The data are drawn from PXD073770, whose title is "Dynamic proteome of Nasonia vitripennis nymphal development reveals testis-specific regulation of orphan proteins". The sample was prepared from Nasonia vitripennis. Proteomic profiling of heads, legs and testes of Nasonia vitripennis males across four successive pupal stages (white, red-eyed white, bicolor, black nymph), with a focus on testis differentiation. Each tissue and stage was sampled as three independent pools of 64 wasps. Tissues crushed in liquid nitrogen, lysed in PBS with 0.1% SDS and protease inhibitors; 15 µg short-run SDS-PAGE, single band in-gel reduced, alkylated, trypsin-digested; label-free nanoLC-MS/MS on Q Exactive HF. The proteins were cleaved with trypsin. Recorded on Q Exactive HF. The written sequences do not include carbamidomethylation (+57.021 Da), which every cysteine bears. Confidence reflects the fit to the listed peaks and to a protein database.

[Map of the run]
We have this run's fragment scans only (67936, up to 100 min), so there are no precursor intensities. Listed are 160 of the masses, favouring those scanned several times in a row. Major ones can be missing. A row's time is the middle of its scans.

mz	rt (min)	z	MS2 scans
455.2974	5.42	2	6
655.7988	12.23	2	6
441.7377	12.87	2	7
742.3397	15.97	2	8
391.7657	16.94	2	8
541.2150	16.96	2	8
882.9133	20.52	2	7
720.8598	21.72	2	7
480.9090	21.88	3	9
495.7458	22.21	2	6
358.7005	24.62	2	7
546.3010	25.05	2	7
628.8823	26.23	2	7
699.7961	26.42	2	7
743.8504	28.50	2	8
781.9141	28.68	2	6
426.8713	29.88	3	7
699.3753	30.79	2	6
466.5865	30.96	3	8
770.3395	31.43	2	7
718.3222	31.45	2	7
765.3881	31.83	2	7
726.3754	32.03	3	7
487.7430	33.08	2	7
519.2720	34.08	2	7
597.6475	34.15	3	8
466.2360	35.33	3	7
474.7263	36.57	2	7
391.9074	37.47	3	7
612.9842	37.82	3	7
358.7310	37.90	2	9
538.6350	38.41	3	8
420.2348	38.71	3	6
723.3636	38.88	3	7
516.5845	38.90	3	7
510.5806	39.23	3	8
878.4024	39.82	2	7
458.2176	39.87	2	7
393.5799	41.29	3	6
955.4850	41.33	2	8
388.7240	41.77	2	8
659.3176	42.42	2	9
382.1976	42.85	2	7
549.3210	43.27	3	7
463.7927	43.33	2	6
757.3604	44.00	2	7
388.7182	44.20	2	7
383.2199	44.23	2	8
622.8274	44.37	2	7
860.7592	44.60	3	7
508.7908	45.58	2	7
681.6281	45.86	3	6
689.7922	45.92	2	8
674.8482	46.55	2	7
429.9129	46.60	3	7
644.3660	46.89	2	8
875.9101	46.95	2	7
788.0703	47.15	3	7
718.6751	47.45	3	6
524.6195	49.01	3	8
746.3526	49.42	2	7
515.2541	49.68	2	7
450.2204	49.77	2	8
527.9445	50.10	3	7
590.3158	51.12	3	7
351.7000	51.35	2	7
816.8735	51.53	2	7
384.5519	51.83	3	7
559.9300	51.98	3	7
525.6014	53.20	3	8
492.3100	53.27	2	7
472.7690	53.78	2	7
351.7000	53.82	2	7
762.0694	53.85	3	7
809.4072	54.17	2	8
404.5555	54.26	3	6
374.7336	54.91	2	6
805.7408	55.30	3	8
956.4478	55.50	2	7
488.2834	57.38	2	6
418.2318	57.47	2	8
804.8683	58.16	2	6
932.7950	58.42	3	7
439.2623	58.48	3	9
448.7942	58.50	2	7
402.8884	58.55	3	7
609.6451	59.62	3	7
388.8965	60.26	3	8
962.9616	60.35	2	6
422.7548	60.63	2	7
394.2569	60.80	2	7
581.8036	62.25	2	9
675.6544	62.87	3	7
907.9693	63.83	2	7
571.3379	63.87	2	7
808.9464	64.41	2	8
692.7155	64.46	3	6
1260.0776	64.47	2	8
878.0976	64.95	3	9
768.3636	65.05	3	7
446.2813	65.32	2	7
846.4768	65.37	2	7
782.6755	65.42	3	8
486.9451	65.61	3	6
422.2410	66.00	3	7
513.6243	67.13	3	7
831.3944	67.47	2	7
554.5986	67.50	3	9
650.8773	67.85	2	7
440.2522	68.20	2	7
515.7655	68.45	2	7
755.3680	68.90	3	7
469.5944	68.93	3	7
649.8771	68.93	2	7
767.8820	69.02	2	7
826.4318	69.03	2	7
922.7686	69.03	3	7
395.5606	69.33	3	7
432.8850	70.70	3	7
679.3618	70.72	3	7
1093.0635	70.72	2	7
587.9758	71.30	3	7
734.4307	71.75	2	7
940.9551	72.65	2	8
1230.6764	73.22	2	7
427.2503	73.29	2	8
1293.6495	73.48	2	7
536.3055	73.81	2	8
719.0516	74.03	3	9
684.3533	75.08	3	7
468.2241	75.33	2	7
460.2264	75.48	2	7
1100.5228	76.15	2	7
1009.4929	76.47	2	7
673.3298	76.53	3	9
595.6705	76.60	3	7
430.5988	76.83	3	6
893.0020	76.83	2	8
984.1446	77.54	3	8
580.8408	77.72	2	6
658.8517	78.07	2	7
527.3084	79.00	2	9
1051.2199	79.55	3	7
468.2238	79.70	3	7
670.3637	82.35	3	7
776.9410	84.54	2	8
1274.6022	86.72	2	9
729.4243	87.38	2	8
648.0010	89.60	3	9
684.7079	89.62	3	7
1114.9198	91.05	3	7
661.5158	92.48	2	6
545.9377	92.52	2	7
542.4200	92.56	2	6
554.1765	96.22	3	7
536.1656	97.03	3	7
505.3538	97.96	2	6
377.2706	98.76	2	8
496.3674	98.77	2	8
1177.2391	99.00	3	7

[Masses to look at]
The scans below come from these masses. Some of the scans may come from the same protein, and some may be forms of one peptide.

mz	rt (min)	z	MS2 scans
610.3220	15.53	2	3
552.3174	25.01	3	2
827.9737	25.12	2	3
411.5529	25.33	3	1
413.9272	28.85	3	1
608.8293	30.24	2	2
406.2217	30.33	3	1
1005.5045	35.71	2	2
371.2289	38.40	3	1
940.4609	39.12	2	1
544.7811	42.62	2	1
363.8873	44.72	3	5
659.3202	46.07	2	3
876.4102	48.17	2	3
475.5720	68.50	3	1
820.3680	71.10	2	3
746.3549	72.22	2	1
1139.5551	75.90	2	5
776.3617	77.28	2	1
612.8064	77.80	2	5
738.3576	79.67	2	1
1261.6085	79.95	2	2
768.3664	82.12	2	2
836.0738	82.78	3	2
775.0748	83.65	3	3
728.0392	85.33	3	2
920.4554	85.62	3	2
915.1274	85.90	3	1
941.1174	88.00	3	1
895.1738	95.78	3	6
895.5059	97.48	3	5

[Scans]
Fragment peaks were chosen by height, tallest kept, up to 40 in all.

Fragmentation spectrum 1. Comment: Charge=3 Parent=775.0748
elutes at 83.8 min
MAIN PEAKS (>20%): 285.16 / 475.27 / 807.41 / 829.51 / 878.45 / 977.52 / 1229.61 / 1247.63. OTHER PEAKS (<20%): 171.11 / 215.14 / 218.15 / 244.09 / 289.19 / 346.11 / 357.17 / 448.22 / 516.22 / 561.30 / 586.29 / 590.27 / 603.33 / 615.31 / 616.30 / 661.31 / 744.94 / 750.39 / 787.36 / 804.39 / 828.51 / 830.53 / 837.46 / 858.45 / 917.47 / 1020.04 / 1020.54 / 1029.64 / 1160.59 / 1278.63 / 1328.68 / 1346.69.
Top candidate: GVQYLNEIKDSVVAGFQWAAK
Certainty: very strong
From: Tr-type G domain-containing protein (A0A7M7G7I0)
Peak assignments: 218.15 y_2; 289.19 y_3; 475.27 y_4; 603.33 y_5; 750.39 y_6; 807.41 y_7; 878.45 y_8; 977.52 y_9; 1020.04 y_18(2+); 285.16 b_3; 448.22 b_4; 561.30 b_5; 804.39 b_7; 917.47 b_8; 1160.59 b_10; 1247.63 b_11; 1346.69 b_12; 586.29 y_5-17; 787.36 b_7-17; 1229.61 b_11-18; 615.31 b_11-18(2+); 1328.68 b_12-18; 171.11 int VA; 244.09 int NE; 357.17 int LNE; 1020.54 y_18(2+) M+1

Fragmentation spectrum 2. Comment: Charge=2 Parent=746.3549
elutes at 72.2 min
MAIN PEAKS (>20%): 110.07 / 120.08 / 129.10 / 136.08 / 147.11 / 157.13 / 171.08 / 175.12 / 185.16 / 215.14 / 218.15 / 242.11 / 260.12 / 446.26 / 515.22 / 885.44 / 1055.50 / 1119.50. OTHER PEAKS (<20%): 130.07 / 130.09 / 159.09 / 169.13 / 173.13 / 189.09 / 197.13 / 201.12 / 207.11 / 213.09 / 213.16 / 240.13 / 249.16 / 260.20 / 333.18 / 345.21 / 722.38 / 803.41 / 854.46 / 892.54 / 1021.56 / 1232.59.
Top candidate: STAISM(ox)YFELDAK
Certainty: very strong
From: Tr-type G domain-containing protein (A0A7M7G7I0)
Peak assignments: 147.11 y_1; 218.15 y_2; 333.18 y_3; 446.26 y_4; 722.38 y_6; 885.44 y_7; 1119.50 y_9; 1232.59 y_10; 189.09 b_2; 260.12 b_3; 129.10 y_1-18; 130.09 y_1-17; 201.12 y_2-17; 1055.50 y_9-64; 171.08 b_2-18; 242.11 b_3-18; 120.08 immonium F; 136.08 immonium Y

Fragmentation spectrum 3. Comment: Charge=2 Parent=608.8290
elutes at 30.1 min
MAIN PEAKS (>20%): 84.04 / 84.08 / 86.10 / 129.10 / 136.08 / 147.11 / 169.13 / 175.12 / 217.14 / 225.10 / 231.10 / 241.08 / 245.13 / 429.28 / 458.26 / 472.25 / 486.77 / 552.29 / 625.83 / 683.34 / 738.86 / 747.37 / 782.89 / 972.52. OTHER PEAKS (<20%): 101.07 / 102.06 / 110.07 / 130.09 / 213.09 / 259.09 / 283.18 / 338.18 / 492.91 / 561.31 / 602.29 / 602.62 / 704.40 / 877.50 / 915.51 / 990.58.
Top candidate: IMGPNFQPGKK
Certainty: very strong
From: Tr-type G domain-containing protein (A0A7M7G7I0)
Peak assignments: 147.11 y_1; 429.28 y_4; 704.40 y_6; 915.51 y_8; 458.26 y_8(2+); 972.52 y_9; 486.77 y_9(2+); 552.29 y_10(2+); 245.13 b_2; 129.10 y_1-18; 130.09 y_1-17; 217.14 a_2; 283.18 int PGK; 84.04 immonium Q-17; 84.08 immonium K-17; 86.10 immonium L/I; 101.07 immonium Q

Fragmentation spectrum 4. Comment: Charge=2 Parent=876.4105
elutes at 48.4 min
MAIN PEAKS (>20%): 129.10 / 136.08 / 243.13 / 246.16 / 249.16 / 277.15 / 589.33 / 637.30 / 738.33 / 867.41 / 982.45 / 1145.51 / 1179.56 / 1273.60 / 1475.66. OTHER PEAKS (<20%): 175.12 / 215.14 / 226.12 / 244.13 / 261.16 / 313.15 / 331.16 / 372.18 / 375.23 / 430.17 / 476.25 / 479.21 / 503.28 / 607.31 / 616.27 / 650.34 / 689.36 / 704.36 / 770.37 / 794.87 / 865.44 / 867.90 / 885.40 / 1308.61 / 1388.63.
Top candidate: YLSDKYDYDITEAR
Certainty: very strong
From: Tr-type G domain-containing protein (A0A7M7G7I0)
Peak assignments: 175.12 y_1; 246.16 y_2; 476.25 y_4; 589.33 y_5; 704.36 y_6; 867.41 y_7; 982.45 y_8; 1145.51 y_9; 1273.60 y_10; 637.30 y_10(2+); 1388.63 y_11; 1475.66 y_12; 738.33 y_12(2+); 794.87 y_13(2+); 277.15 b_2; 479.21 b_4; 607.31 b_5; 770.37 b_6; 885.40 b_7; 249.16 a_2; 215.14 int IT; 244.13 int DK; 313.15 int SDK-18; 331.16 int SDK; 136.08 immonium Y
Likely co-fragmented peptide: LEEAEGGAESQFEINK, charge 2, m/z 875.91; its peaks: 243.13 b_2; 261.16 y_2; 372.18 b_3; 503.28 y_4; 865.44 y_7; 1179.56 y_11; 1308.61 y_12

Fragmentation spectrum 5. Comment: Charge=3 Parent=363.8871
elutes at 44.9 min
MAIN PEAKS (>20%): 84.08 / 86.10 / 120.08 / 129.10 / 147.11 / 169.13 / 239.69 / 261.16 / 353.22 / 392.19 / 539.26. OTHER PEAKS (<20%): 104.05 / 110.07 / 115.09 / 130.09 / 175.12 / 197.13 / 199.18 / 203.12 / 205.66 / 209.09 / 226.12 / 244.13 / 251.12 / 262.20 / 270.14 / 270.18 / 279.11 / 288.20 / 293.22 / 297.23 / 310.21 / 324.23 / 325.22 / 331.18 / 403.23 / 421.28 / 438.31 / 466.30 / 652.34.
Top candidate: IKPVLFMNK
Certainty: very strong
From: Tr-type G domain-containing protein (A0A7M7G7I0)
Peak assignments: 147.11 y_1; 261.16 y_2; 392.19 y_3; 539.26 y_4; 270.14 y_4(2+); 652.34 y_5; 438.31 b_4; 129.10 y_1-18; 130.09 y_1-17; 244.13 y_2-17; 421.28 b_4-17; 169.13 int PV-28; 197.13 int PV; 251.12 int FM-28; 279.11 int FM; 310.21 int PVL; 325.22 int KPV; 84.08 immonium K-17; 86.10 immonium L/I; 104.05 immonium M; 120.08 immonium F

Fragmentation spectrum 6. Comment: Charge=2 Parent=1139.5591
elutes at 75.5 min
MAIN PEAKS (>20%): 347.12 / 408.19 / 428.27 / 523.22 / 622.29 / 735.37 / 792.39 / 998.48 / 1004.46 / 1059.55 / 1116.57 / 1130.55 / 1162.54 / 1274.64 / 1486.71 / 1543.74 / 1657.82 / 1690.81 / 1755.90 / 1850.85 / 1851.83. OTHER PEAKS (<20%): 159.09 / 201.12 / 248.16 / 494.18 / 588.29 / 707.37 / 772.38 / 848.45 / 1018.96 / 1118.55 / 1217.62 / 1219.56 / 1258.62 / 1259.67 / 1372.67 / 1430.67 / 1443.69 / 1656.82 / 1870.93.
Top candidate: KIWCFGPDGTGPNILVDCTK
Certainty: very strong
From: Tr-type G domain-containing protein (A0A7M7G7I0)
Peak assignments: 248.16 y_2; 408.19 y_3; 523.22 y_4; 622.29 y_5; 848.45 y_7; 1059.55 y_9; 1116.57 y_10; 1217.62 y_11; 1274.64 y_12; 1486.71 y_14; 1690.81 y_16; 1850.85 y_17; 1018.96 y_18(2+); 428.27 b_3; 588.29 b_4; 735.37 b_5; 792.39 b_6; 1004.46 b_8; 1162.54 b_10; 1219.56 b_11; 1430.67 b_13; 1543.74 b_14; 772.38 b_14(2+); 1656.82 b_15; 1755.90 b_16; 1870.93 b_17; 707.37 a_5; 1130.55 p-18(2+); 347.12 int WC; 494.18 int WCF; 159.09 immonium W; 1657.82 b_15 M+1

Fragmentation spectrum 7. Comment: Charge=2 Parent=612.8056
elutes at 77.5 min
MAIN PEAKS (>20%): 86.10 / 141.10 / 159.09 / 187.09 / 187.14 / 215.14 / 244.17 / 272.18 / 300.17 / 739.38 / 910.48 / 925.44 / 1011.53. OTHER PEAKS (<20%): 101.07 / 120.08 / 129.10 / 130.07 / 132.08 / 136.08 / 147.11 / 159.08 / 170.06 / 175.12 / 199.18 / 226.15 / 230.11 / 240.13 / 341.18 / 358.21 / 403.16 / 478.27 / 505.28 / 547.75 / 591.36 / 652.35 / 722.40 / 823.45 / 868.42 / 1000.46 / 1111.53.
Top candidate: LWGESFFNPK
Certainty: very strong
From: Tr-type G domain-containing protein (A0A7M7G7I0)
Peak assignments: 147.11 y_1; 244.17 y_2; 358.21 y_3; 505.28 y_4; 652.35 y_5; 739.38 y_6; 868.42 y_7; 925.44 y_8; 1111.53 y_9; 300.17 b_2; 129.10 y_1-18; 226.15 y_2-18; 341.18 y_3-17; 547.75 y_9-17(2+); 272.18 a_2; 86.10 immonium L/I; 120.08 immonium F; 159.09 immonium W
Likely co-fragmented peptide: TITSTMLGVFR, charge 2, m/z 613.33; its peaks: 175.12 y_1; 215.14 b_2; 478.27 y_4; 591.36 y_5; 722.40 y_6; 823.45 y_7; 910.48 y_8; 1011.53 y_9

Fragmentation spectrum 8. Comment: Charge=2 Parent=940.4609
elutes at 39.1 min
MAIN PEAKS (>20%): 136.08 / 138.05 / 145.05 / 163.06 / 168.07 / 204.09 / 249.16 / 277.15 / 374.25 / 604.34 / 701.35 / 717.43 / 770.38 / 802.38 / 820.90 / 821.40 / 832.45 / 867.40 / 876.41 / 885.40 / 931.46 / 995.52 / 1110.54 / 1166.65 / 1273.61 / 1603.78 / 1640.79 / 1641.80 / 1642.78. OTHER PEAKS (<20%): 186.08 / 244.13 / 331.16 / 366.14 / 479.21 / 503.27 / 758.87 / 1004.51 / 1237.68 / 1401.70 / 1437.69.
Compared with scan 4, this peptide measures about 128.10 Da heavier. Recurring here: that scan's b_2, b_4, b_6 and b_7. Moved by the same mass: that scan's y_2 to 374.25 (y_3 here), y_4 to 604.34 (y_5 here), y_5 to 717.43 (y_6 here), y_6 to 832.45 (y_7 here), y_7 to 995.52 (y_8 here).
Top candidate: YLSDKYDYDITEARK
Certainty: very strong
From: Tr-type G domain-containing protein (A0A7M7G7I0)
Peak assignments: 374.25 y_3; 604.34 y_5; 717.43 y_6; 832.45 y_7; 995.52 y_8; 1110.54 y_9; 1273.61 y_10; 1401.70 y_11; 701.35 y_11(2+); 758.87 y_12(2+); 802.38 y_13(2+); 277.15 b_2; 479.21 b_4; 770.38 b_6; 885.40 b_7; 867.40 b_14(2+); 249.16 a_2; 931.46 p-18(2+); 244.13 int DK; 331.16 int SDK; 136.08 immonium Y

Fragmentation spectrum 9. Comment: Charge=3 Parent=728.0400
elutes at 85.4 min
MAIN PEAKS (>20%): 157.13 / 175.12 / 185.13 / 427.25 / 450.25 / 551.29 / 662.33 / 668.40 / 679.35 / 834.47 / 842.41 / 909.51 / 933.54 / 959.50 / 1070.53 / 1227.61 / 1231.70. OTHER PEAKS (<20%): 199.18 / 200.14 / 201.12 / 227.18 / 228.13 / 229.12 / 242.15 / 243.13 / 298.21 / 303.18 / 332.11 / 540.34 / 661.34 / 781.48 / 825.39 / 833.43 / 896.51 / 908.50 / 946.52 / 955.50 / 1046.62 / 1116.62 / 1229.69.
Top candidate: ALLELQLDSEDLYQTFQR
Certainty: very strong
From: Tr-type G domain-containing protein (A0A7M7G7I0)
Peak assignments: 175.12 y_1; 303.18 y_2; 450.25 y_3; 551.29 y_4; 679.35 y_5; 842.41 y_6; 955.50 y_7; 1070.53 y_8; 185.13 b_2; 298.21 b_3; 427.25 b_4; 540.34 b_5; 668.40 b_6; 781.48 b_7; 896.51 b_8; 1227.61 b_11; 661.34 y_5-18; 662.33 y_5-17; 825.39 y_6-17; 157.13 a_2; 199.18 int LL-28; 201.12 int LD-28; 227.18 int LL; 229.12 int LD; 242.15 int LQ; 243.13 int LE; 332.11 int DSE

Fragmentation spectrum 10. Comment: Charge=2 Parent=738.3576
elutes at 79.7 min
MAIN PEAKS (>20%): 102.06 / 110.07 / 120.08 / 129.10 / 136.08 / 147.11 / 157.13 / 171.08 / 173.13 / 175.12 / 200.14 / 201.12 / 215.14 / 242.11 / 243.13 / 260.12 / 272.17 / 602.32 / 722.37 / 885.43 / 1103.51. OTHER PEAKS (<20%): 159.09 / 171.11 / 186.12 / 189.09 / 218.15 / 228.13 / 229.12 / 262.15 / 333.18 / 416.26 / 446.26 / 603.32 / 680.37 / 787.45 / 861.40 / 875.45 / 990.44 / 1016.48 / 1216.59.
Against scan 2, the neutral mass is about 15.99 Da lighter. Shared peaks include scan 2's b_2, b_3, y_1, y_2, y_3, y_4, y_6 and y_7. Moved by the same mass: that scan's y_9 to 1103.51, y_10 to 1216.59.
Top candidate: STAISMYFELDAK
Certainty: very strong
From: Tr-type G domain-containing protein (A0A7M7G7I0)
Peak assignments: 147.11 y_1; 218.15 y_2; 333.18 y_3; 446.26 y_4; 722.37 y_6; 885.43 y_7; 1016.48 y_8; 1103.51 y_9; 1216.59 y_10; 189.09 b_2; 260.12 b_3; 129.10 y_1-18; 200.14 y_2-18; 201.12 y_2-17; 171.08 b_2-18; 242.11 b_3-18; 215.14 int EL-28; 229.12 int LD; 243.13 int EL; 102.06 immonium E; 120.08 immonium F; 136.08 immonium Y

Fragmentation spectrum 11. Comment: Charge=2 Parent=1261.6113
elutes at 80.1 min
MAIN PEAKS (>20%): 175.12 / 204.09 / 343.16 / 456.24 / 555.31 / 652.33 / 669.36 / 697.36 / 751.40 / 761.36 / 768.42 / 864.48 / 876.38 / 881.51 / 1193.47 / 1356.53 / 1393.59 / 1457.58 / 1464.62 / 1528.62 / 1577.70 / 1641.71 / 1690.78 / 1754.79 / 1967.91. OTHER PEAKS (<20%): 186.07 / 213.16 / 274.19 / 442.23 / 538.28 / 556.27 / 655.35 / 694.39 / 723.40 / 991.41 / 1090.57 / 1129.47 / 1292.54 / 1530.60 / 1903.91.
Top candidate: IVENVNVIIATYSDDDGPM(ox)GEVR
Certainty: very strong
From: Tr-type G domain-containing protein (A0A7M7G7I0)
Peak assignments: 175.12 y_1; 274.19 y_2; 761.36 y_7; 876.38 y_8; 991.41 y_9; 1193.47 y_11; 1356.53 y_12; 1457.58 y_13; 1528.62 y_14; 1641.71 y_15; 1754.79 y_16; 1967.91 y_18; 213.16 b_2; 456.24 b_4; 555.31 b_5; 669.36 b_6; 768.42 b_7; 881.51 b_8; 697.36 y_7-64; 1129.47 y_11-64; 1292.54 y_12-64; 1393.59 y_13-64; 1464.62 y_14-64; 1577.70 y_15-64; 1690.78 y_16-64; 1903.91 y_18-64; 652.33 b_6-17; 751.40 b_7-17; 864.48 b_8-17; 343.16 int VEN; 442.23 int VENV

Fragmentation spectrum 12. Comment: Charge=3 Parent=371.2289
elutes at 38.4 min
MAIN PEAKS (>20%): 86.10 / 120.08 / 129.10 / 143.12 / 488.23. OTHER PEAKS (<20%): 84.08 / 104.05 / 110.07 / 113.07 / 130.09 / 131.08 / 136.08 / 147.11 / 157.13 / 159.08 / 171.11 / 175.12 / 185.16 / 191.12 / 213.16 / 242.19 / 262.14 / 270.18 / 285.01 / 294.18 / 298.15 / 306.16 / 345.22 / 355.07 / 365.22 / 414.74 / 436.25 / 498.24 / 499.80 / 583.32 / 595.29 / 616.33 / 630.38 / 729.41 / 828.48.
Top candidate: LGIVLKPEDK
Certainty: very strong
From: Tr-type G domain-containing protein (A0A7M7G7I0)
Peak assignments: 147.11 y_1; 262.14 y_2; 488.23 y_4; 616.33 y_5; 729.41 y_6; 828.48 y_7; 414.74 y_7(2+); 499.80 y_9(2+); 171.11 b_2; 129.10 y_1-18; 130.09 y_1-17; 143.12 a_2; 185.16 int IV-28; 213.16 int IV; 242.19 int LK; 270.18 int GIV; 84.08 immonium K-17; 86.10 immonium L/I
Likely co-fragmented peptide: GTFAAFK, charge 2, m/z 371.20; its peaks: 159.08 b_2; 294.18 y_2; 365.22 y_3; 436.25 y_4; 583.32 y_5; 595.29 b_6

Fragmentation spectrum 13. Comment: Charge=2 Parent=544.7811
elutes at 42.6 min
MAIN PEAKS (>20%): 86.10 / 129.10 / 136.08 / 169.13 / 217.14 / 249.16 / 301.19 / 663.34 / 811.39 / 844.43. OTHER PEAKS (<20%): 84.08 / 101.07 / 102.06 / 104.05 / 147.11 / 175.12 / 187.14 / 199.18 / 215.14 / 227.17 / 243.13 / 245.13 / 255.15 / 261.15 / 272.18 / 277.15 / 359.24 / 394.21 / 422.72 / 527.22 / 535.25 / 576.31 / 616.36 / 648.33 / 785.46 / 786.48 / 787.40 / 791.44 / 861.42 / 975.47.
Relative to scan 3, this peptide measures about 128.10 Da lighter. Recurring here: scan 3's b_2 and y_1. Moved by the same mass, divided by the ion's charge: that scan's y_4 to 301.19 (y_3 here), y_6 to 576.31 (y_5 here), y_8 to 787.40 (y_7 here), y_8(2+) to 394.21 (y_7(2+) here), y_9 to 844.43 (y_8 here).
Top candidate: IMGPNFQPGK
Certainty: very strong
From: Tr-type G domain-containing protein (A0A7M7G7I0)
Peak assignments: 147.11 y_1; 301.19 y_3; 576.31 y_5; 787.40 y_7; 394.21 y_7(2+); 844.43 y_8; 422.72 y_8(2+); 975.47 y_9; 245.13 b_2; 129.10 y_1-18; 217.14 a_2; 84.08 immonium K-17; 86.10 immonium L/I; 101.07 immonium Q; 104.05 immonium M

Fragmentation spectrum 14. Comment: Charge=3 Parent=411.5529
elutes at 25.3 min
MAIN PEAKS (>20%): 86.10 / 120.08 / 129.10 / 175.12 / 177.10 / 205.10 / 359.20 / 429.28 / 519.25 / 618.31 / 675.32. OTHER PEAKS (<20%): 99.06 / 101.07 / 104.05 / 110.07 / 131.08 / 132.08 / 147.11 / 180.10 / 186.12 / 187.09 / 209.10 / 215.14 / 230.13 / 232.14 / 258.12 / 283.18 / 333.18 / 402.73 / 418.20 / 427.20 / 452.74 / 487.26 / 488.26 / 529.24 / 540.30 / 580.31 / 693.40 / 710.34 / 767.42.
Top candidate: IM(ox)GPNFQPGKK
Certainty: strong
From: Tr-type G domain-containing protein (A0A7M7G7I0)
Peak assignments: 147.11 y_1; 429.28 y_4; 215.14 y_4(2+); 529.24 b_5; 129.10 y_1-18; 283.18 int PGK; 86.10 immonium L/I; 101.07 immonium Q; 104.05 immonium M; 120.08 immonium F

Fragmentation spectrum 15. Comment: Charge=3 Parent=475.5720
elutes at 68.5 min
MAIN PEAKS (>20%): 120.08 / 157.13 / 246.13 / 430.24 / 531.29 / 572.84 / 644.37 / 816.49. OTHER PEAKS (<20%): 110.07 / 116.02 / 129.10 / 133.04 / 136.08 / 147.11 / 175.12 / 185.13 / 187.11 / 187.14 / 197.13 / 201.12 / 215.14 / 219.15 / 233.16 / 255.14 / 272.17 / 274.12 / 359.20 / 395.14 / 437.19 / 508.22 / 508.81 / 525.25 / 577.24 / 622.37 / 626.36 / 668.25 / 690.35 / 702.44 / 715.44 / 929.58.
Top candidate: CLYACLLTASPR
Certainty: very strong
From: Tr-type G domain-containing protein (A0A7M7G7I0)
Peak assignments: 175.12 y_1; 272.17 y_2; 359.20 y_3; 430.24 y_4; 531.29 y_5; 644.37 y_6; 274.12 b_2; 437.19 b_3; 508.22 b_4; 668.25 b_5; 255.14 y_2-17; 626.36 y_6-18; 133.04 a_1; 246.13 a_2; 187.14 int LT-28; 197.13 int LT-18; 215.14 int LT; 395.14 int YAC; 136.08 immonium Y

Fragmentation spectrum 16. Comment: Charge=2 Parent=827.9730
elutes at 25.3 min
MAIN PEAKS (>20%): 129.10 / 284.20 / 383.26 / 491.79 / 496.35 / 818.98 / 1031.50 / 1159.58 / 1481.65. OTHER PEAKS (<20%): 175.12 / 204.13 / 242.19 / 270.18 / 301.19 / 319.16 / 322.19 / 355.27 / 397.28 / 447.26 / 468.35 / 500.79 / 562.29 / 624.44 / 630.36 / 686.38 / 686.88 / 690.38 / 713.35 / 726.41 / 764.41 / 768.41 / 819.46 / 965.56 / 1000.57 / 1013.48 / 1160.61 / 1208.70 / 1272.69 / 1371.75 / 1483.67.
Relative to scan 12, the neutral mass is about 543.27 Da heavier. Shifted by that mass: scan 12's y_1 to 690.38 (y_6 here), y_4 to 1031.50 (y_9 here), y_5 to 1159.58 (y_10 here), y_6 to 1272.69 (y_11 here), y_7 to 1371.75 (y_12 here).
Top candidate: LGIVLKPEDKDKDGK
Certainty: very strong
From: Tr-type G domain-containing protein (A0A7M7G7I0)
Peak assignments: 204.13 y_2; 319.16 y_3; 447.26 y_4; 562.29 y_5; 690.38 y_6; 1031.50 y_9; 1159.58 y_10; 1272.69 y_11; 1371.75 y_12; 686.38 y_12(2+); 284.20 b_3; 383.26 b_4; 496.35 b_5; 624.44 b_6; 965.56 b_9; 1208.70 b_11; 726.41 b_13(2+); 129.10 y_1-18; 1013.48 y_9-18; 355.27 a_4; 468.35 a_5; 818.98 p-18(2+); 819.46 p-17(2+); 242.19 int LK; 270.18 int GIV; 713.35 int PEDKDK

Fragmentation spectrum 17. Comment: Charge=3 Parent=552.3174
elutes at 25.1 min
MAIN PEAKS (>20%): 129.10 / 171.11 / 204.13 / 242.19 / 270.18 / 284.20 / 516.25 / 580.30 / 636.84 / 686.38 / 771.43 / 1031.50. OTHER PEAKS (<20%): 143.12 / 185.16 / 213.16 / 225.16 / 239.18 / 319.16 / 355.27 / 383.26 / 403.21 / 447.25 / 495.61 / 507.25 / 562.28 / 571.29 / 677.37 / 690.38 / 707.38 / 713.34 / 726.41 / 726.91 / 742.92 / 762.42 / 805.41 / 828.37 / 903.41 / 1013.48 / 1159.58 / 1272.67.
Same neutral mass as scan 16, in a different charge state and at about the same time. The peaks in common include scan 16's y_3, y_4, y_5, y_6, y_9, y_10, y_11 and y_12(2+).
Top candidate: LGIVLKPEDKDKDGK
Certainty: very strong
From: Tr-type G domain-containing protein (A0A7M7G7I0)
Peak assignments: 204.13 y_2; 319.16 y_3; 447.25 y_4; 562.28 y_5; 690.38 y_6; 805.41 y_7; 403.21 y_7(2+); 1031.50 y_9; 516.25 y_9(2+); 1159.58 y_10; 580.30 y_10(2+); 1272.67 y_11; 636.84 y_11(2+); 686.38 y_12(2+); 742.92 y_13(2+); 495.61 y_13(3+); 771.43 y_14(2+); 171.11 b_2; 284.20 b_3; 383.26 b_4; 726.41 b_13(2+); 129.10 y_1-18; 1013.48 y_9-18; 507.25 y_9-18(2+); 571.29 y_10-18(2+); 677.37 y_12-18(2+); 762.42 y_14-18(2+); 143.12 a_2; 355.27 a_4; 185.16 int IV-28; 213.16 int IV; 242.19 int LK; 270.18 int GIV; 713.34 int PEDKDK; 726.91 b_13(2+) M+1

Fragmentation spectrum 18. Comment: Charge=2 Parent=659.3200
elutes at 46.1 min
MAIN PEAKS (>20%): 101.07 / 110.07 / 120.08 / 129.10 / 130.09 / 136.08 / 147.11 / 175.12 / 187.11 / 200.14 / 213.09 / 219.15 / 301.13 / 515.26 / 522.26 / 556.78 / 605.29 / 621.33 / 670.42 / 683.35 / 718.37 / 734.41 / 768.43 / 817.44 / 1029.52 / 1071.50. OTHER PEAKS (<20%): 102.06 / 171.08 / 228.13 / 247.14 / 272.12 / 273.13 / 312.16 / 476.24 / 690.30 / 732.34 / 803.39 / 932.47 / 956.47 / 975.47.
Top candidate: VFDCIMNYKK
Certainty: strong
From: Tr-type G domain-containing protein (A0A7M7G7I0)
Peak assignments: 147.11 y_1; 683.35 y_5; 956.47 y_7; 1071.50 y_8; 247.14 b_2; 129.10 y_1-18; 130.09 y_1-17; 219.15 a_2; 120.08 immonium F; 136.08 immonium Y

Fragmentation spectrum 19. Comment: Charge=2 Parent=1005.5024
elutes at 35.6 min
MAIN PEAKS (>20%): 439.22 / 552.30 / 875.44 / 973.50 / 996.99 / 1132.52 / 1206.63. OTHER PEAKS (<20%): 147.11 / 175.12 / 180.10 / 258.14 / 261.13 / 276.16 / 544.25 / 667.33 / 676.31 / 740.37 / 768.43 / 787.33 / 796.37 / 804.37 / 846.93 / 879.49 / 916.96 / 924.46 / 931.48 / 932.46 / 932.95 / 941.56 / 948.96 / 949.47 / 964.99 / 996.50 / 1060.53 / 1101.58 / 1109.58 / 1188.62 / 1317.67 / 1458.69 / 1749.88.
Top candidate: IM(ox)GPNFQPGKKEDLYEK
Certainty: very strong
From: Tr-type G domain-containing protein (A0A7M7G7I0)
Peak assignments: 147.11 y_1; 276.16 y_2; 439.22 y_3; 552.30 y_4; 667.33 y_5; 796.37 y_6; 924.46 y_7; 1109.58 y_9; 1206.63 y_10; 846.93 y_14(2+); 1749.88 y_15; 875.44 y_15(2+); 948.96 y_16(2+); 261.13 b_2; 676.31 b_6; 804.37 b_7; 1458.69 b_13; 258.14 y_2-18; 1188.62 y_10-18; 1317.67 y_11-17; 916.96 y_16-64(2+); 740.37 b_7-64; 973.50 p-64(2+); 996.50 p-18(2+); 996.99 p-17(2+); 949.47 y_16(2+) M+1

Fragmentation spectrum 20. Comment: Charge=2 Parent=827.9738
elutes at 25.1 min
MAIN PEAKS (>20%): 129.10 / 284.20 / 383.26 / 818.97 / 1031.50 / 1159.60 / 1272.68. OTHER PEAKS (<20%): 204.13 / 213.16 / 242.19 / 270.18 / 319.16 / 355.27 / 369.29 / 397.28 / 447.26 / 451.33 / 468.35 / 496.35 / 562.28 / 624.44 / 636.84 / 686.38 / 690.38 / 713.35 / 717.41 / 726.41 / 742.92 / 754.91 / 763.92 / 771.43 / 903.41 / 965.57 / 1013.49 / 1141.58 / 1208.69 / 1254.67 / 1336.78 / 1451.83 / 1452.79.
The same precursor as scan 16 and at about the same time. Shared peaks include scan 16's y_3, y_4, y_5, y_6, y_9, y_10, y_11 and y_12(2+).
Top candidate: LGIVLKPEDKDKDGK
Certainty: very strong
From: Tr-type G domain-containing protein (A0A7M7G7I0)
Peak assignments: 204.13 y_2; 319.16 y_3; 447.26 y_4; 562.28 y_5; 690.38 y_6; 1031.50 y_9; 1159.60 y_10; 1272.68 y_11; 636.84 y_11(2+); 686.38 y_12(2+); 742.92 y_13(2+); 771.43 y_14(2+); 284.20 b_3; 383.26 b_4; 496.35 b_5; 624.44 b_6; 965.57 b_9; 1208.69 b_11; 1336.78 b_12; 726.41 b_13(2+); 754.91 b_14(2+); 129.10 y_1-18; 1013.49 y_9-18; 1141.58 y_10-18; 1254.67 y_11-18; 355.27 a_4; 468.35 a_5; 818.97 p-18(2+); 213.16 int IV; 242.19 int LK; 270.18 int GIV; 713.35 int PEDKDK

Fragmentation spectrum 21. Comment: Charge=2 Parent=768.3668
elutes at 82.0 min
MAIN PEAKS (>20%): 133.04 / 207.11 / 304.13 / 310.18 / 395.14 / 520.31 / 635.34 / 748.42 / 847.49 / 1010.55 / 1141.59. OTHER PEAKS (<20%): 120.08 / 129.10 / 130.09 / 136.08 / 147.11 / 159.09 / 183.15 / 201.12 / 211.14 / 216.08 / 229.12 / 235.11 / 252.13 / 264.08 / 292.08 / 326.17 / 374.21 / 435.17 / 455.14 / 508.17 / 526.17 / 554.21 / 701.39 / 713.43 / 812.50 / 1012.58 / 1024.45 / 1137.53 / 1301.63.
Top candidate: SFCMYVLDPIYK
Certainty: very strong
From: Tr-type G domain-containing protein (A0A7M7G7I0)
Peak assignments: 147.11 y_1; 310.18 y_2; 520.31 y_4; 635.34 y_5; 748.42 y_6; 847.49 y_7; 1010.55 y_8; 1141.59 y_9; 1301.63 y_10; 235.11 b_2; 395.14 b_3; 526.17 b_4; 129.10 y_1-18; 130.09 y_1-17; 508.17 b_4-18; 207.11 a_2; 183.15 int PI-28; 201.12 int LD-28; 211.14 int PI; 229.12 int LD; 264.08 int CM-28; 292.08 int CM; 326.17 int LDP; 374.21 int PIY; 455.14 int CMY; 554.21 int CMYV; 120.08 immonium F; 133.04 immonium C(cam); 136.08 immonium Y

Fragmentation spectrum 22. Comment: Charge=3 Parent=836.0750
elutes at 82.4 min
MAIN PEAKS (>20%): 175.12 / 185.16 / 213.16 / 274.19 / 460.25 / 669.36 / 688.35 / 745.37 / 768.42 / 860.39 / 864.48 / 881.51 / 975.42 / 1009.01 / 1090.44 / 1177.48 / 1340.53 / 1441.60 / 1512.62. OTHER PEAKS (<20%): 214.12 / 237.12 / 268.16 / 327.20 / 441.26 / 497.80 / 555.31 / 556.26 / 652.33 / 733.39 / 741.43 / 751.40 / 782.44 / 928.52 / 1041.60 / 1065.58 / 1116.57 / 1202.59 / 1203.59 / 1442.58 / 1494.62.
Relative to scan 11, the neutral mass is about 16.00 Da lighter. The peaks in common include scan 11's b_2, b_5, b_6, b_7, b_8, y_1 and y_2. Moved by the same mass: scan 11's y_7 to 745.37, y_8 to 860.39, y_9 to 975.42, y_11 to 1177.48, y_12 to 1340.53.
Top candidate: IVENVNVIIATYSDDDGPMGEVR
Certainty: very strong
From: Tr-type G domain-containing protein (A0A7M7G7I0)
Peak assignments: 175.12 y_1; 274.19 y_2; 460.25 y_4; 688.35 y_6; 745.37 y_7; 860.39 y_8; 975.42 y_9; 1090.44 y_10; 1177.48 y_11; 1340.53 y_12; 1441.60 y_13; 1512.62 y_14; 213.16 b_2; 555.31 b_5; 669.36 b_6; 768.42 b_7; 881.51 b_8; 1494.62 y_14-18; 652.33 b_6-17; 751.40 b_7-17; 864.48 b_8-17; 185.16 a_2; 214.12 int NV; 327.20 int NVI

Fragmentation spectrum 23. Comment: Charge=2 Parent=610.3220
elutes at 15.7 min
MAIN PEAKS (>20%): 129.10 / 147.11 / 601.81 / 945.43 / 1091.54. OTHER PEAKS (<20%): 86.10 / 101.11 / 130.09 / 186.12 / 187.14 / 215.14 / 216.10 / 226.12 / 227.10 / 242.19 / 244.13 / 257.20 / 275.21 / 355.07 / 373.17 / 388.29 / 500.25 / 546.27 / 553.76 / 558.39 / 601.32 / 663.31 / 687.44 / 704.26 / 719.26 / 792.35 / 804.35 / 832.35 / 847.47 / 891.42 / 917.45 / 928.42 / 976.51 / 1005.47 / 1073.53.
Top candidate: KDECEGLLKK
Certainty: very strong
From: Tr-type G domain-containing protein (A0A7M7G7I0)
Peak assignments: 147.11 y_1; 275.21 y_2; 388.29 y_3; 558.39 y_5; 687.44 y_6; 847.47 y_7; 976.51 y_8; 1091.54 y_9; 546.27 y_9(2+); 244.13 b_2; 373.17 b_3; 719.26 b_6; 832.35 b_7; 945.43 b_8; 1073.53 b_9; 129.10 y_1-18; 130.09 y_1-17; 257.20 y_2-18; 226.12 b_2-18; 227.10 b_2-17; 928.42 b_8-17; 101.11 a_1; 804.35 a_7; 601.32 p-18(2+); 601.81 p-17(2+); 242.19 int LK; 86.10 immonium L/I

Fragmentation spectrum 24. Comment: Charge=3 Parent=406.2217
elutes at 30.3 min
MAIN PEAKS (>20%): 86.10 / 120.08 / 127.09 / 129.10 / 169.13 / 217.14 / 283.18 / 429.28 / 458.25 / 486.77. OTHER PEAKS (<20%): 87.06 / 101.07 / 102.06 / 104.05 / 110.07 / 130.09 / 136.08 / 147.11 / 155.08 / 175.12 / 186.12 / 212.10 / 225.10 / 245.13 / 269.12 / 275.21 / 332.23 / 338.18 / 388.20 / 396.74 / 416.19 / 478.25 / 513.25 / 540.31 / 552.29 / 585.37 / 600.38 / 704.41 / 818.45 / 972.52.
The same neutral mass as scan 3, in a different charge state and at about the same time. Shared peaks include scan 3's b_2, y_1, y_4, y_6, y_8(2+), y_9, y_9(2+) and y_10(2+).
Top candidate: IMGPNFQPGKK
Certainty: very strong
From: Tr-type G domain-containing protein (A0A7M7G7I0)
Peak assignments: 147.11 y_1; 275.21 y_2; 332.23 y_3; 429.28 y_4; 704.41 y_6; 818.45 y_7; 458.25 y_8(2+); 972.52 y_9; 486.77 y_9(2+); 552.29 y_10(2+); 245.13 b_2; 513.25 b_5; 129.10 y_1-18; 130.09 y_1-17; 540.31 y_5-17; 478.25 y_9-17(2+); 217.14 a_2; 127.09 int GP-28; 155.08 int GP; 186.12 int GK; 212.10 int PN; 269.12 int GPN; 283.18 int PGK; 416.19 int GPNF; 86.10 immonium L/I; 87.06 immonium N; 101.07 immonium Q; 104.05 immonium M; 120.08 immonium F

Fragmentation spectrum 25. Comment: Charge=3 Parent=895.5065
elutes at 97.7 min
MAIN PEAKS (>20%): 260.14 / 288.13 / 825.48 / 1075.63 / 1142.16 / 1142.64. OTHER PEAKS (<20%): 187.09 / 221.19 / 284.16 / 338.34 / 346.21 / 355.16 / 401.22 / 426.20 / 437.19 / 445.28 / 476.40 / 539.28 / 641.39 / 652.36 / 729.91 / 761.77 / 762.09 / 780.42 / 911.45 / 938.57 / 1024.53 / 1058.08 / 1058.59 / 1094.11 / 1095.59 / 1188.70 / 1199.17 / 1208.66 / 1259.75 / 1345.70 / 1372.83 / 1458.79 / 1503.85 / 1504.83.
Top candidate: TWLPAGEALLQ(deam)MIAIHLPSPVVAQK
Certainty: weak
Not ruled out: TWLPAGEALLQMIAIHLPSPVVAQK isolated at M+1 [very weak]
From: Tr-type G domain-containing protein (A0A7M7G7I0)
Peak assignments, taking the likeliest candidate: 346.21 y_3; 445.28 y_4; 641.39 y_6; 825.48 y_8; 938.57 y_9; 1075.63 y_10; 1188.70 y_11; 1259.75 y_12; 1372.83 y_13; 1503.85 y_14; 1058.59 y_20(2+); 1094.11 y_21(2+); 1142.64 y_22(2+); 762.09 y_22(3+); 1199.17 y_23(2+); 288.13 b_2; 401.22 b_3; 260.14 a_2; 284.16 int SPV; 426.20 int PAGEA

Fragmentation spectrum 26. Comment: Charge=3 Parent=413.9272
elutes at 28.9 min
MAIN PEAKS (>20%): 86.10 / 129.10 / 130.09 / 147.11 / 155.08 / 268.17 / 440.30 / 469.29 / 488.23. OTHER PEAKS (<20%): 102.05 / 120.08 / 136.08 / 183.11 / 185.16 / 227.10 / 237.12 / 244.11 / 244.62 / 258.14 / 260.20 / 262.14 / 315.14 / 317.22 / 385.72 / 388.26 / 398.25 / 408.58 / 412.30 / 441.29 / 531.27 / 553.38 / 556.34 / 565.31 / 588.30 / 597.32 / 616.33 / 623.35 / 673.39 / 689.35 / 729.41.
Compared with scan 12, this peptide measures about 128.09 Da heavier. Recurring here: scan 12's y_1, y_2, y_4, y_5 and y_6.
Top candidate: KLGIVLKPEDK
Certainty: very strong
From: Tr-type G domain-containing protein (A0A7M7G7I0)
Peak assignments: 147.11 y_1; 262.14 y_2; 488.23 y_4; 244.62 y_4(2+); 616.33 y_5; 729.41 y_6; 556.34 y_10(2+); 412.30 b_4; 129.10 y_1-18; 130.09 y_1-17; 86.10 immonium L/I; 102.05 immonium E
Likely co-fragmented peptide: QRLAPGEVLQK, charge 3, m/z 413.58; its peaks: 388.26 y_3; 398.25 b_3; 469.29 b_4; 673.39 y_6

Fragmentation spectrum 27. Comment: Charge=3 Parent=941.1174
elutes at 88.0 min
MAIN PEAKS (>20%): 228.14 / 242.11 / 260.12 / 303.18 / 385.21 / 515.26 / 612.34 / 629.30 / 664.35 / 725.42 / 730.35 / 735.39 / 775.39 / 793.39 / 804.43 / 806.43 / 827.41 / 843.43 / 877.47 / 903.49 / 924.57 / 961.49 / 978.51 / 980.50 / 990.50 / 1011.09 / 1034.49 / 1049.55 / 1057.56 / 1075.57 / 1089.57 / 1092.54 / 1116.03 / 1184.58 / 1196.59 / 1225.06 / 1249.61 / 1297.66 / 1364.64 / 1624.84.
Top candidate: STAISMYFELDAKDCVFITNPDQR
Certainty: strong
From: Tr-type G domain-containing protein (A0A7M7G7I0)
Peak assignments: 303.18 y_2; 515.26 y_4; 629.30 y_5; 730.35 y_6; 843.43 y_7; 990.50 y_8; 1089.57 y_9; 1249.61 y_10; 1364.64 y_11; 1034.49 y_17(2+); 1116.03 y_18(2+); 1225.06 y_20(2+); 260.12 b_3; 242.11 b_3-18

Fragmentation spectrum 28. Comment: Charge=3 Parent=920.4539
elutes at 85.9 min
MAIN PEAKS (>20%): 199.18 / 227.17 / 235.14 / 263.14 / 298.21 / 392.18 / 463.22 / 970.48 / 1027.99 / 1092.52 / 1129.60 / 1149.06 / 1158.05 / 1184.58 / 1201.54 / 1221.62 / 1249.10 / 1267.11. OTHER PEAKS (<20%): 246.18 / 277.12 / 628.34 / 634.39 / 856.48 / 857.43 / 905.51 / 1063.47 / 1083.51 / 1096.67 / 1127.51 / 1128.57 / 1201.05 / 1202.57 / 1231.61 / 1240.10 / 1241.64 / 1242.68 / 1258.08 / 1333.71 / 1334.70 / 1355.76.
Top candidate: YVEAIEDVPSGNICGLVGVDQFLVK, carrying a potassium ion in place of a proton (+37.956 Da) at an undetermined site
Certainty: weak
From: Tr-type G domain-containing protein (A0A7M7G7I0), if the peptide is right
Peak assignments: 246.18 y_2; 634.39 y_5; 905.51 y_8; 1334.70 y_12; 1027.99 y_19(2+); 1092.52 y_20(2+); 1149.06 y_21(2+); 1184.58 y_22(2+); 1249.10 y_23(2+); 263.14 b_2; 392.18 b_3; 463.22 b_4; 1083.51 y_20-18(2+); 1240.10 y_23-18(2+); 235.14 a_2

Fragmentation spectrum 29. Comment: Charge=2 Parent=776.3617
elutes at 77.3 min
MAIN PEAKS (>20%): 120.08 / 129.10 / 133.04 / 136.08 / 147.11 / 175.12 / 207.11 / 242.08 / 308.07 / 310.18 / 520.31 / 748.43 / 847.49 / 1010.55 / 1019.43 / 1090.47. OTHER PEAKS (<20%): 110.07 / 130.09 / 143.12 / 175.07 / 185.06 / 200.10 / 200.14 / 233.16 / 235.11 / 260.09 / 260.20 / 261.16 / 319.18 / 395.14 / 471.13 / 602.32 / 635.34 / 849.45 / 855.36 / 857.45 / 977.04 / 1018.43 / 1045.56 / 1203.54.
Against scan 21, the neutral mass is about 15.99 Da heavier. The peaks in common include that scan's b_3, y_1, y_2, y_4, y_5, y_6, y_7 and y_8.
Top candidate: SFCM(ox)YVLDPIYK
Certainty: very strong
From: Tr-type G domain-containing protein (A0A7M7G7I0)
Peak assignments: 147.11 y_1; 310.18 y_2; 520.31 y_4; 635.34 y_5; 748.43 y_6; 847.49 y_7; 1010.55 y_8; 235.11 b_2; 395.14 b_3; 129.10 y_1-18; 130.09 y_1-17; 207.11 a_2; 308.07 int CM(ox); 471.13 int CM(ox)Y; 120.08 immonium F; 133.04 immonium C(cam); 136.08 immonium Y

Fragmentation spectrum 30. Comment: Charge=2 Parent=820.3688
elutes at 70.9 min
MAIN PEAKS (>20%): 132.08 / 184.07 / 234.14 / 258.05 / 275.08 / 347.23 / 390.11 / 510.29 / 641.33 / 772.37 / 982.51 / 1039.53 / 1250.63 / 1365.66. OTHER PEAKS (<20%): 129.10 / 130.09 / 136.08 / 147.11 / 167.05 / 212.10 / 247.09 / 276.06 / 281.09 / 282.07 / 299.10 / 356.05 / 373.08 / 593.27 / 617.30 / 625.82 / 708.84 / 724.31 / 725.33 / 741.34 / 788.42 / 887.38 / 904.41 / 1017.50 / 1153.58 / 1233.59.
Top candidate: NCDPNGPLMMYISK
Certainty: very strong
From: Tr-type G domain-containing protein (A0A7M7G7I0)
Peak assignments: 147.11 y_1; 234.14 y_2; 347.23 y_3; 510.29 y_4; 641.33 y_5; 772.37 y_6; 982.51 y_8; 1039.53 y_9; 1153.58 y_10; 1250.63 y_11; 625.82 y_11(2+); 1365.66 y_12; 275.08 b_2; 390.11 b_3; 129.10 y_1-18; 130.09 y_1-17; 1233.59 y_11-17; 617.30 y_11-17(2+); 258.05 b_2-17; 373.08 b_3-17; 247.09 a_2; 212.10 int PN; 136.08 immonium Y

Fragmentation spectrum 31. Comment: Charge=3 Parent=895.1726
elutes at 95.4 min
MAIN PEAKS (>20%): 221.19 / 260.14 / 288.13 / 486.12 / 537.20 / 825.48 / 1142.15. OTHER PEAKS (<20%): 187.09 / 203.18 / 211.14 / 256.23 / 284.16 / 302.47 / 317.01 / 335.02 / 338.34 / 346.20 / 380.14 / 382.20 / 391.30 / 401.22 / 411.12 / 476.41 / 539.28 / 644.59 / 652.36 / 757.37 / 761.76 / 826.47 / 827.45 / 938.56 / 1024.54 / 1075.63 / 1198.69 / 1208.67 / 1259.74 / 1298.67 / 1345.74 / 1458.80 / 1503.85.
Top candidate: TWLPAGEALLQMIAIHLPSPVVAQK
Certainty: strong
From: Tr-type G domain-containing protein (A0A7M7G7I0)
Peak assignments: 346.20 y_3; 825.48 y_8; 938.56 y_9; 1075.63 y_10; 1259.74 y_12; 1503.85 y_14; 1142.15 y_22(2+); 761.76 y_22(3+); 1198.69 y_23(2+); 288.13 b_2; 401.22 b_3; 260.14 a_2; 284.16 int SPV; 539.28 int PAGEAL

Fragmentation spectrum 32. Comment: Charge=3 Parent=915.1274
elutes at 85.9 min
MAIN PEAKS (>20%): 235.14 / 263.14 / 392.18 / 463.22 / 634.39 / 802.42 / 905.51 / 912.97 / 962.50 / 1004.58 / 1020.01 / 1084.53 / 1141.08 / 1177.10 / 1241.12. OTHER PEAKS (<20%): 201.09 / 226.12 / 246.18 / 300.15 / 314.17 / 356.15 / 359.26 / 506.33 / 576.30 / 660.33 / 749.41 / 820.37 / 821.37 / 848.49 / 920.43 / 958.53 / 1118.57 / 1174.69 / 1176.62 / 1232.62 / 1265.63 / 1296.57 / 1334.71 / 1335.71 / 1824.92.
Top candidate: no peptide assigned

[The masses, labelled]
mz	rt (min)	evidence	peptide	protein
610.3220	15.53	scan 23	KDECEGLLKK	Tr-type G domain-containing protein (A0A7M7G7I0)
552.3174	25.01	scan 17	LGIVLKPEDKDKDGK	Tr-type G domain-containing protein (A0A7M7G7I0)
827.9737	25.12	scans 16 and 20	LGIVLKPEDKDKDGK	Tr-type G domain-containing protein (A0A7M7G7I0)
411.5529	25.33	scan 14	IM(ox)GPNFQPGKK	Tr-type G domain-containing protein (A0A7M7G7I0)
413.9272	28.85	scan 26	KLGIVLKPEDK	Tr-type G domain-containing protein (A0A7M7G7I0)
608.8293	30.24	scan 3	IMGPNFQPGKK	Tr-type G domain-containing protein (A0A7M7G7I0)
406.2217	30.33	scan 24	IMGPNFQPGKK	Tr-type G domain-containing protein (A0A7M7G7I0)
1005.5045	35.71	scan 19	IM(ox)GPNFQPGKKEDLYEK	Tr-type G domain-containing protein (A0A7M7G7I0)
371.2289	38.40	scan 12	LGIVLKPEDK	Tr-type G domain-containing protein (A0A7M7G7I0)
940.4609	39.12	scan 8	YLSDKYDYDITEARK	Tr-type G domain-containing protein (A0A7M7G7I0)
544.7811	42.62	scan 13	IMGPNFQPGK	Tr-type G domain-containing protein (A0A7M7G7I0)
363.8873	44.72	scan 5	IKPVLFMNK	Tr-type G domain-containing protein (A0A7M7G7I0)
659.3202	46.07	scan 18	VFDCIMNYKK	Tr-type G domain-containing protein (A0A7M7G7I0)
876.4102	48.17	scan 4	YLSDKYDYDITEAR	Tr-type G domain-containing protein (A0A7M7G7I0)
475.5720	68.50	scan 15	CLYACLLTASPR	Tr-type G domain-containing protein (A0A7M7G7I0)
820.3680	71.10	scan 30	NCDPNGPLMMYISK	Tr-type G domain-containing protein (A0A7M7G7I0)
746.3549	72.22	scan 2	STAISM(ox)YFELDAK	Tr-type G domain-containing protein (A0A7M7G7I0)
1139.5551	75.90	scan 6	KIWCFGPDGTGPNILVDCTK	Tr-type G domain-containing protein (A0A7M7G7I0)
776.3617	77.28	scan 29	SFCM(ox)YVLDPIYK	Tr-type G domain-containing protein (A0A7M7G7I0)
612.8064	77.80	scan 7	LWGESFFNPK	Tr-type G domain-containing protein (A0A7M7G7I0)
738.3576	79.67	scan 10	STAISMYFELDAK	Tr-type G domain-containing protein (A0A7M7G7I0)
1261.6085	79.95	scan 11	IVENVNVIIATYSDDDGPM(ox)GEVR	Tr-type G domain-containing protein (A0A7M7G7I0)
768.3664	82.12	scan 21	SFCMYVLDPIYK	Tr-type G domain-containing protein (A0A7M7G7I0)
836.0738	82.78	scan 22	IVENVNVIIATYSDDDGPMGEVR	Tr-type G domain-containing protein (A0A7M7G7I0)
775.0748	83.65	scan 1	GVQYLNEIKDSVVAGFQWAAK	Tr-type G domain-containing protein (A0A7M7G7I0)
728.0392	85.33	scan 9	ALLELQLDSEDLYQTFQR	Tr-type G domain-containing protein (A0A7M7G7I0)
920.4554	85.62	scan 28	YVEAIEDVPSGNICGLVGVDQFLVK + a potassium ion in place of a proton (+37.956 Da) (site open) (only a guess)	Tr-type G domain-containing protein (A0A7M7G7I0), if the peptide is right
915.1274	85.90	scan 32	no label	-
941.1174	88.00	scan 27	STAISMYFELDAKDCVFITNPDQR	Tr-type G domain-containing protein (A0A7M7G7I0)
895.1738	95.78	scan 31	TWLPAGEALLQMIAIHLPSPVVAQK	Tr-type G domain-containing protein (A0A7M7G7I0)
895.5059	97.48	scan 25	TWLPAGEALLQ(deam)MIAIHLPSPVVAQK (uncertain)	Tr-type G domain-containing protein (A0A7M7G7I0)

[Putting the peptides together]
- Scans 1, 2, 3, 4, 5, 6, 7, 8, 9, 10, 11, 12, 13, 14, 15, 16, 17, 18, 19, 20, 21, 22, 23, 24, 25, 26, 27, 29, 30 and 31: 22 peptides of Tr-type G domain-containing protein (A0A7M7G7I0). These scans cover residues 72-95, 155-163, 167-207, 250-259, 274-319, 328-352, 373-386, 415-431, 620-674 and 714-725 of its 844 residues. Scan 28 may belong here too.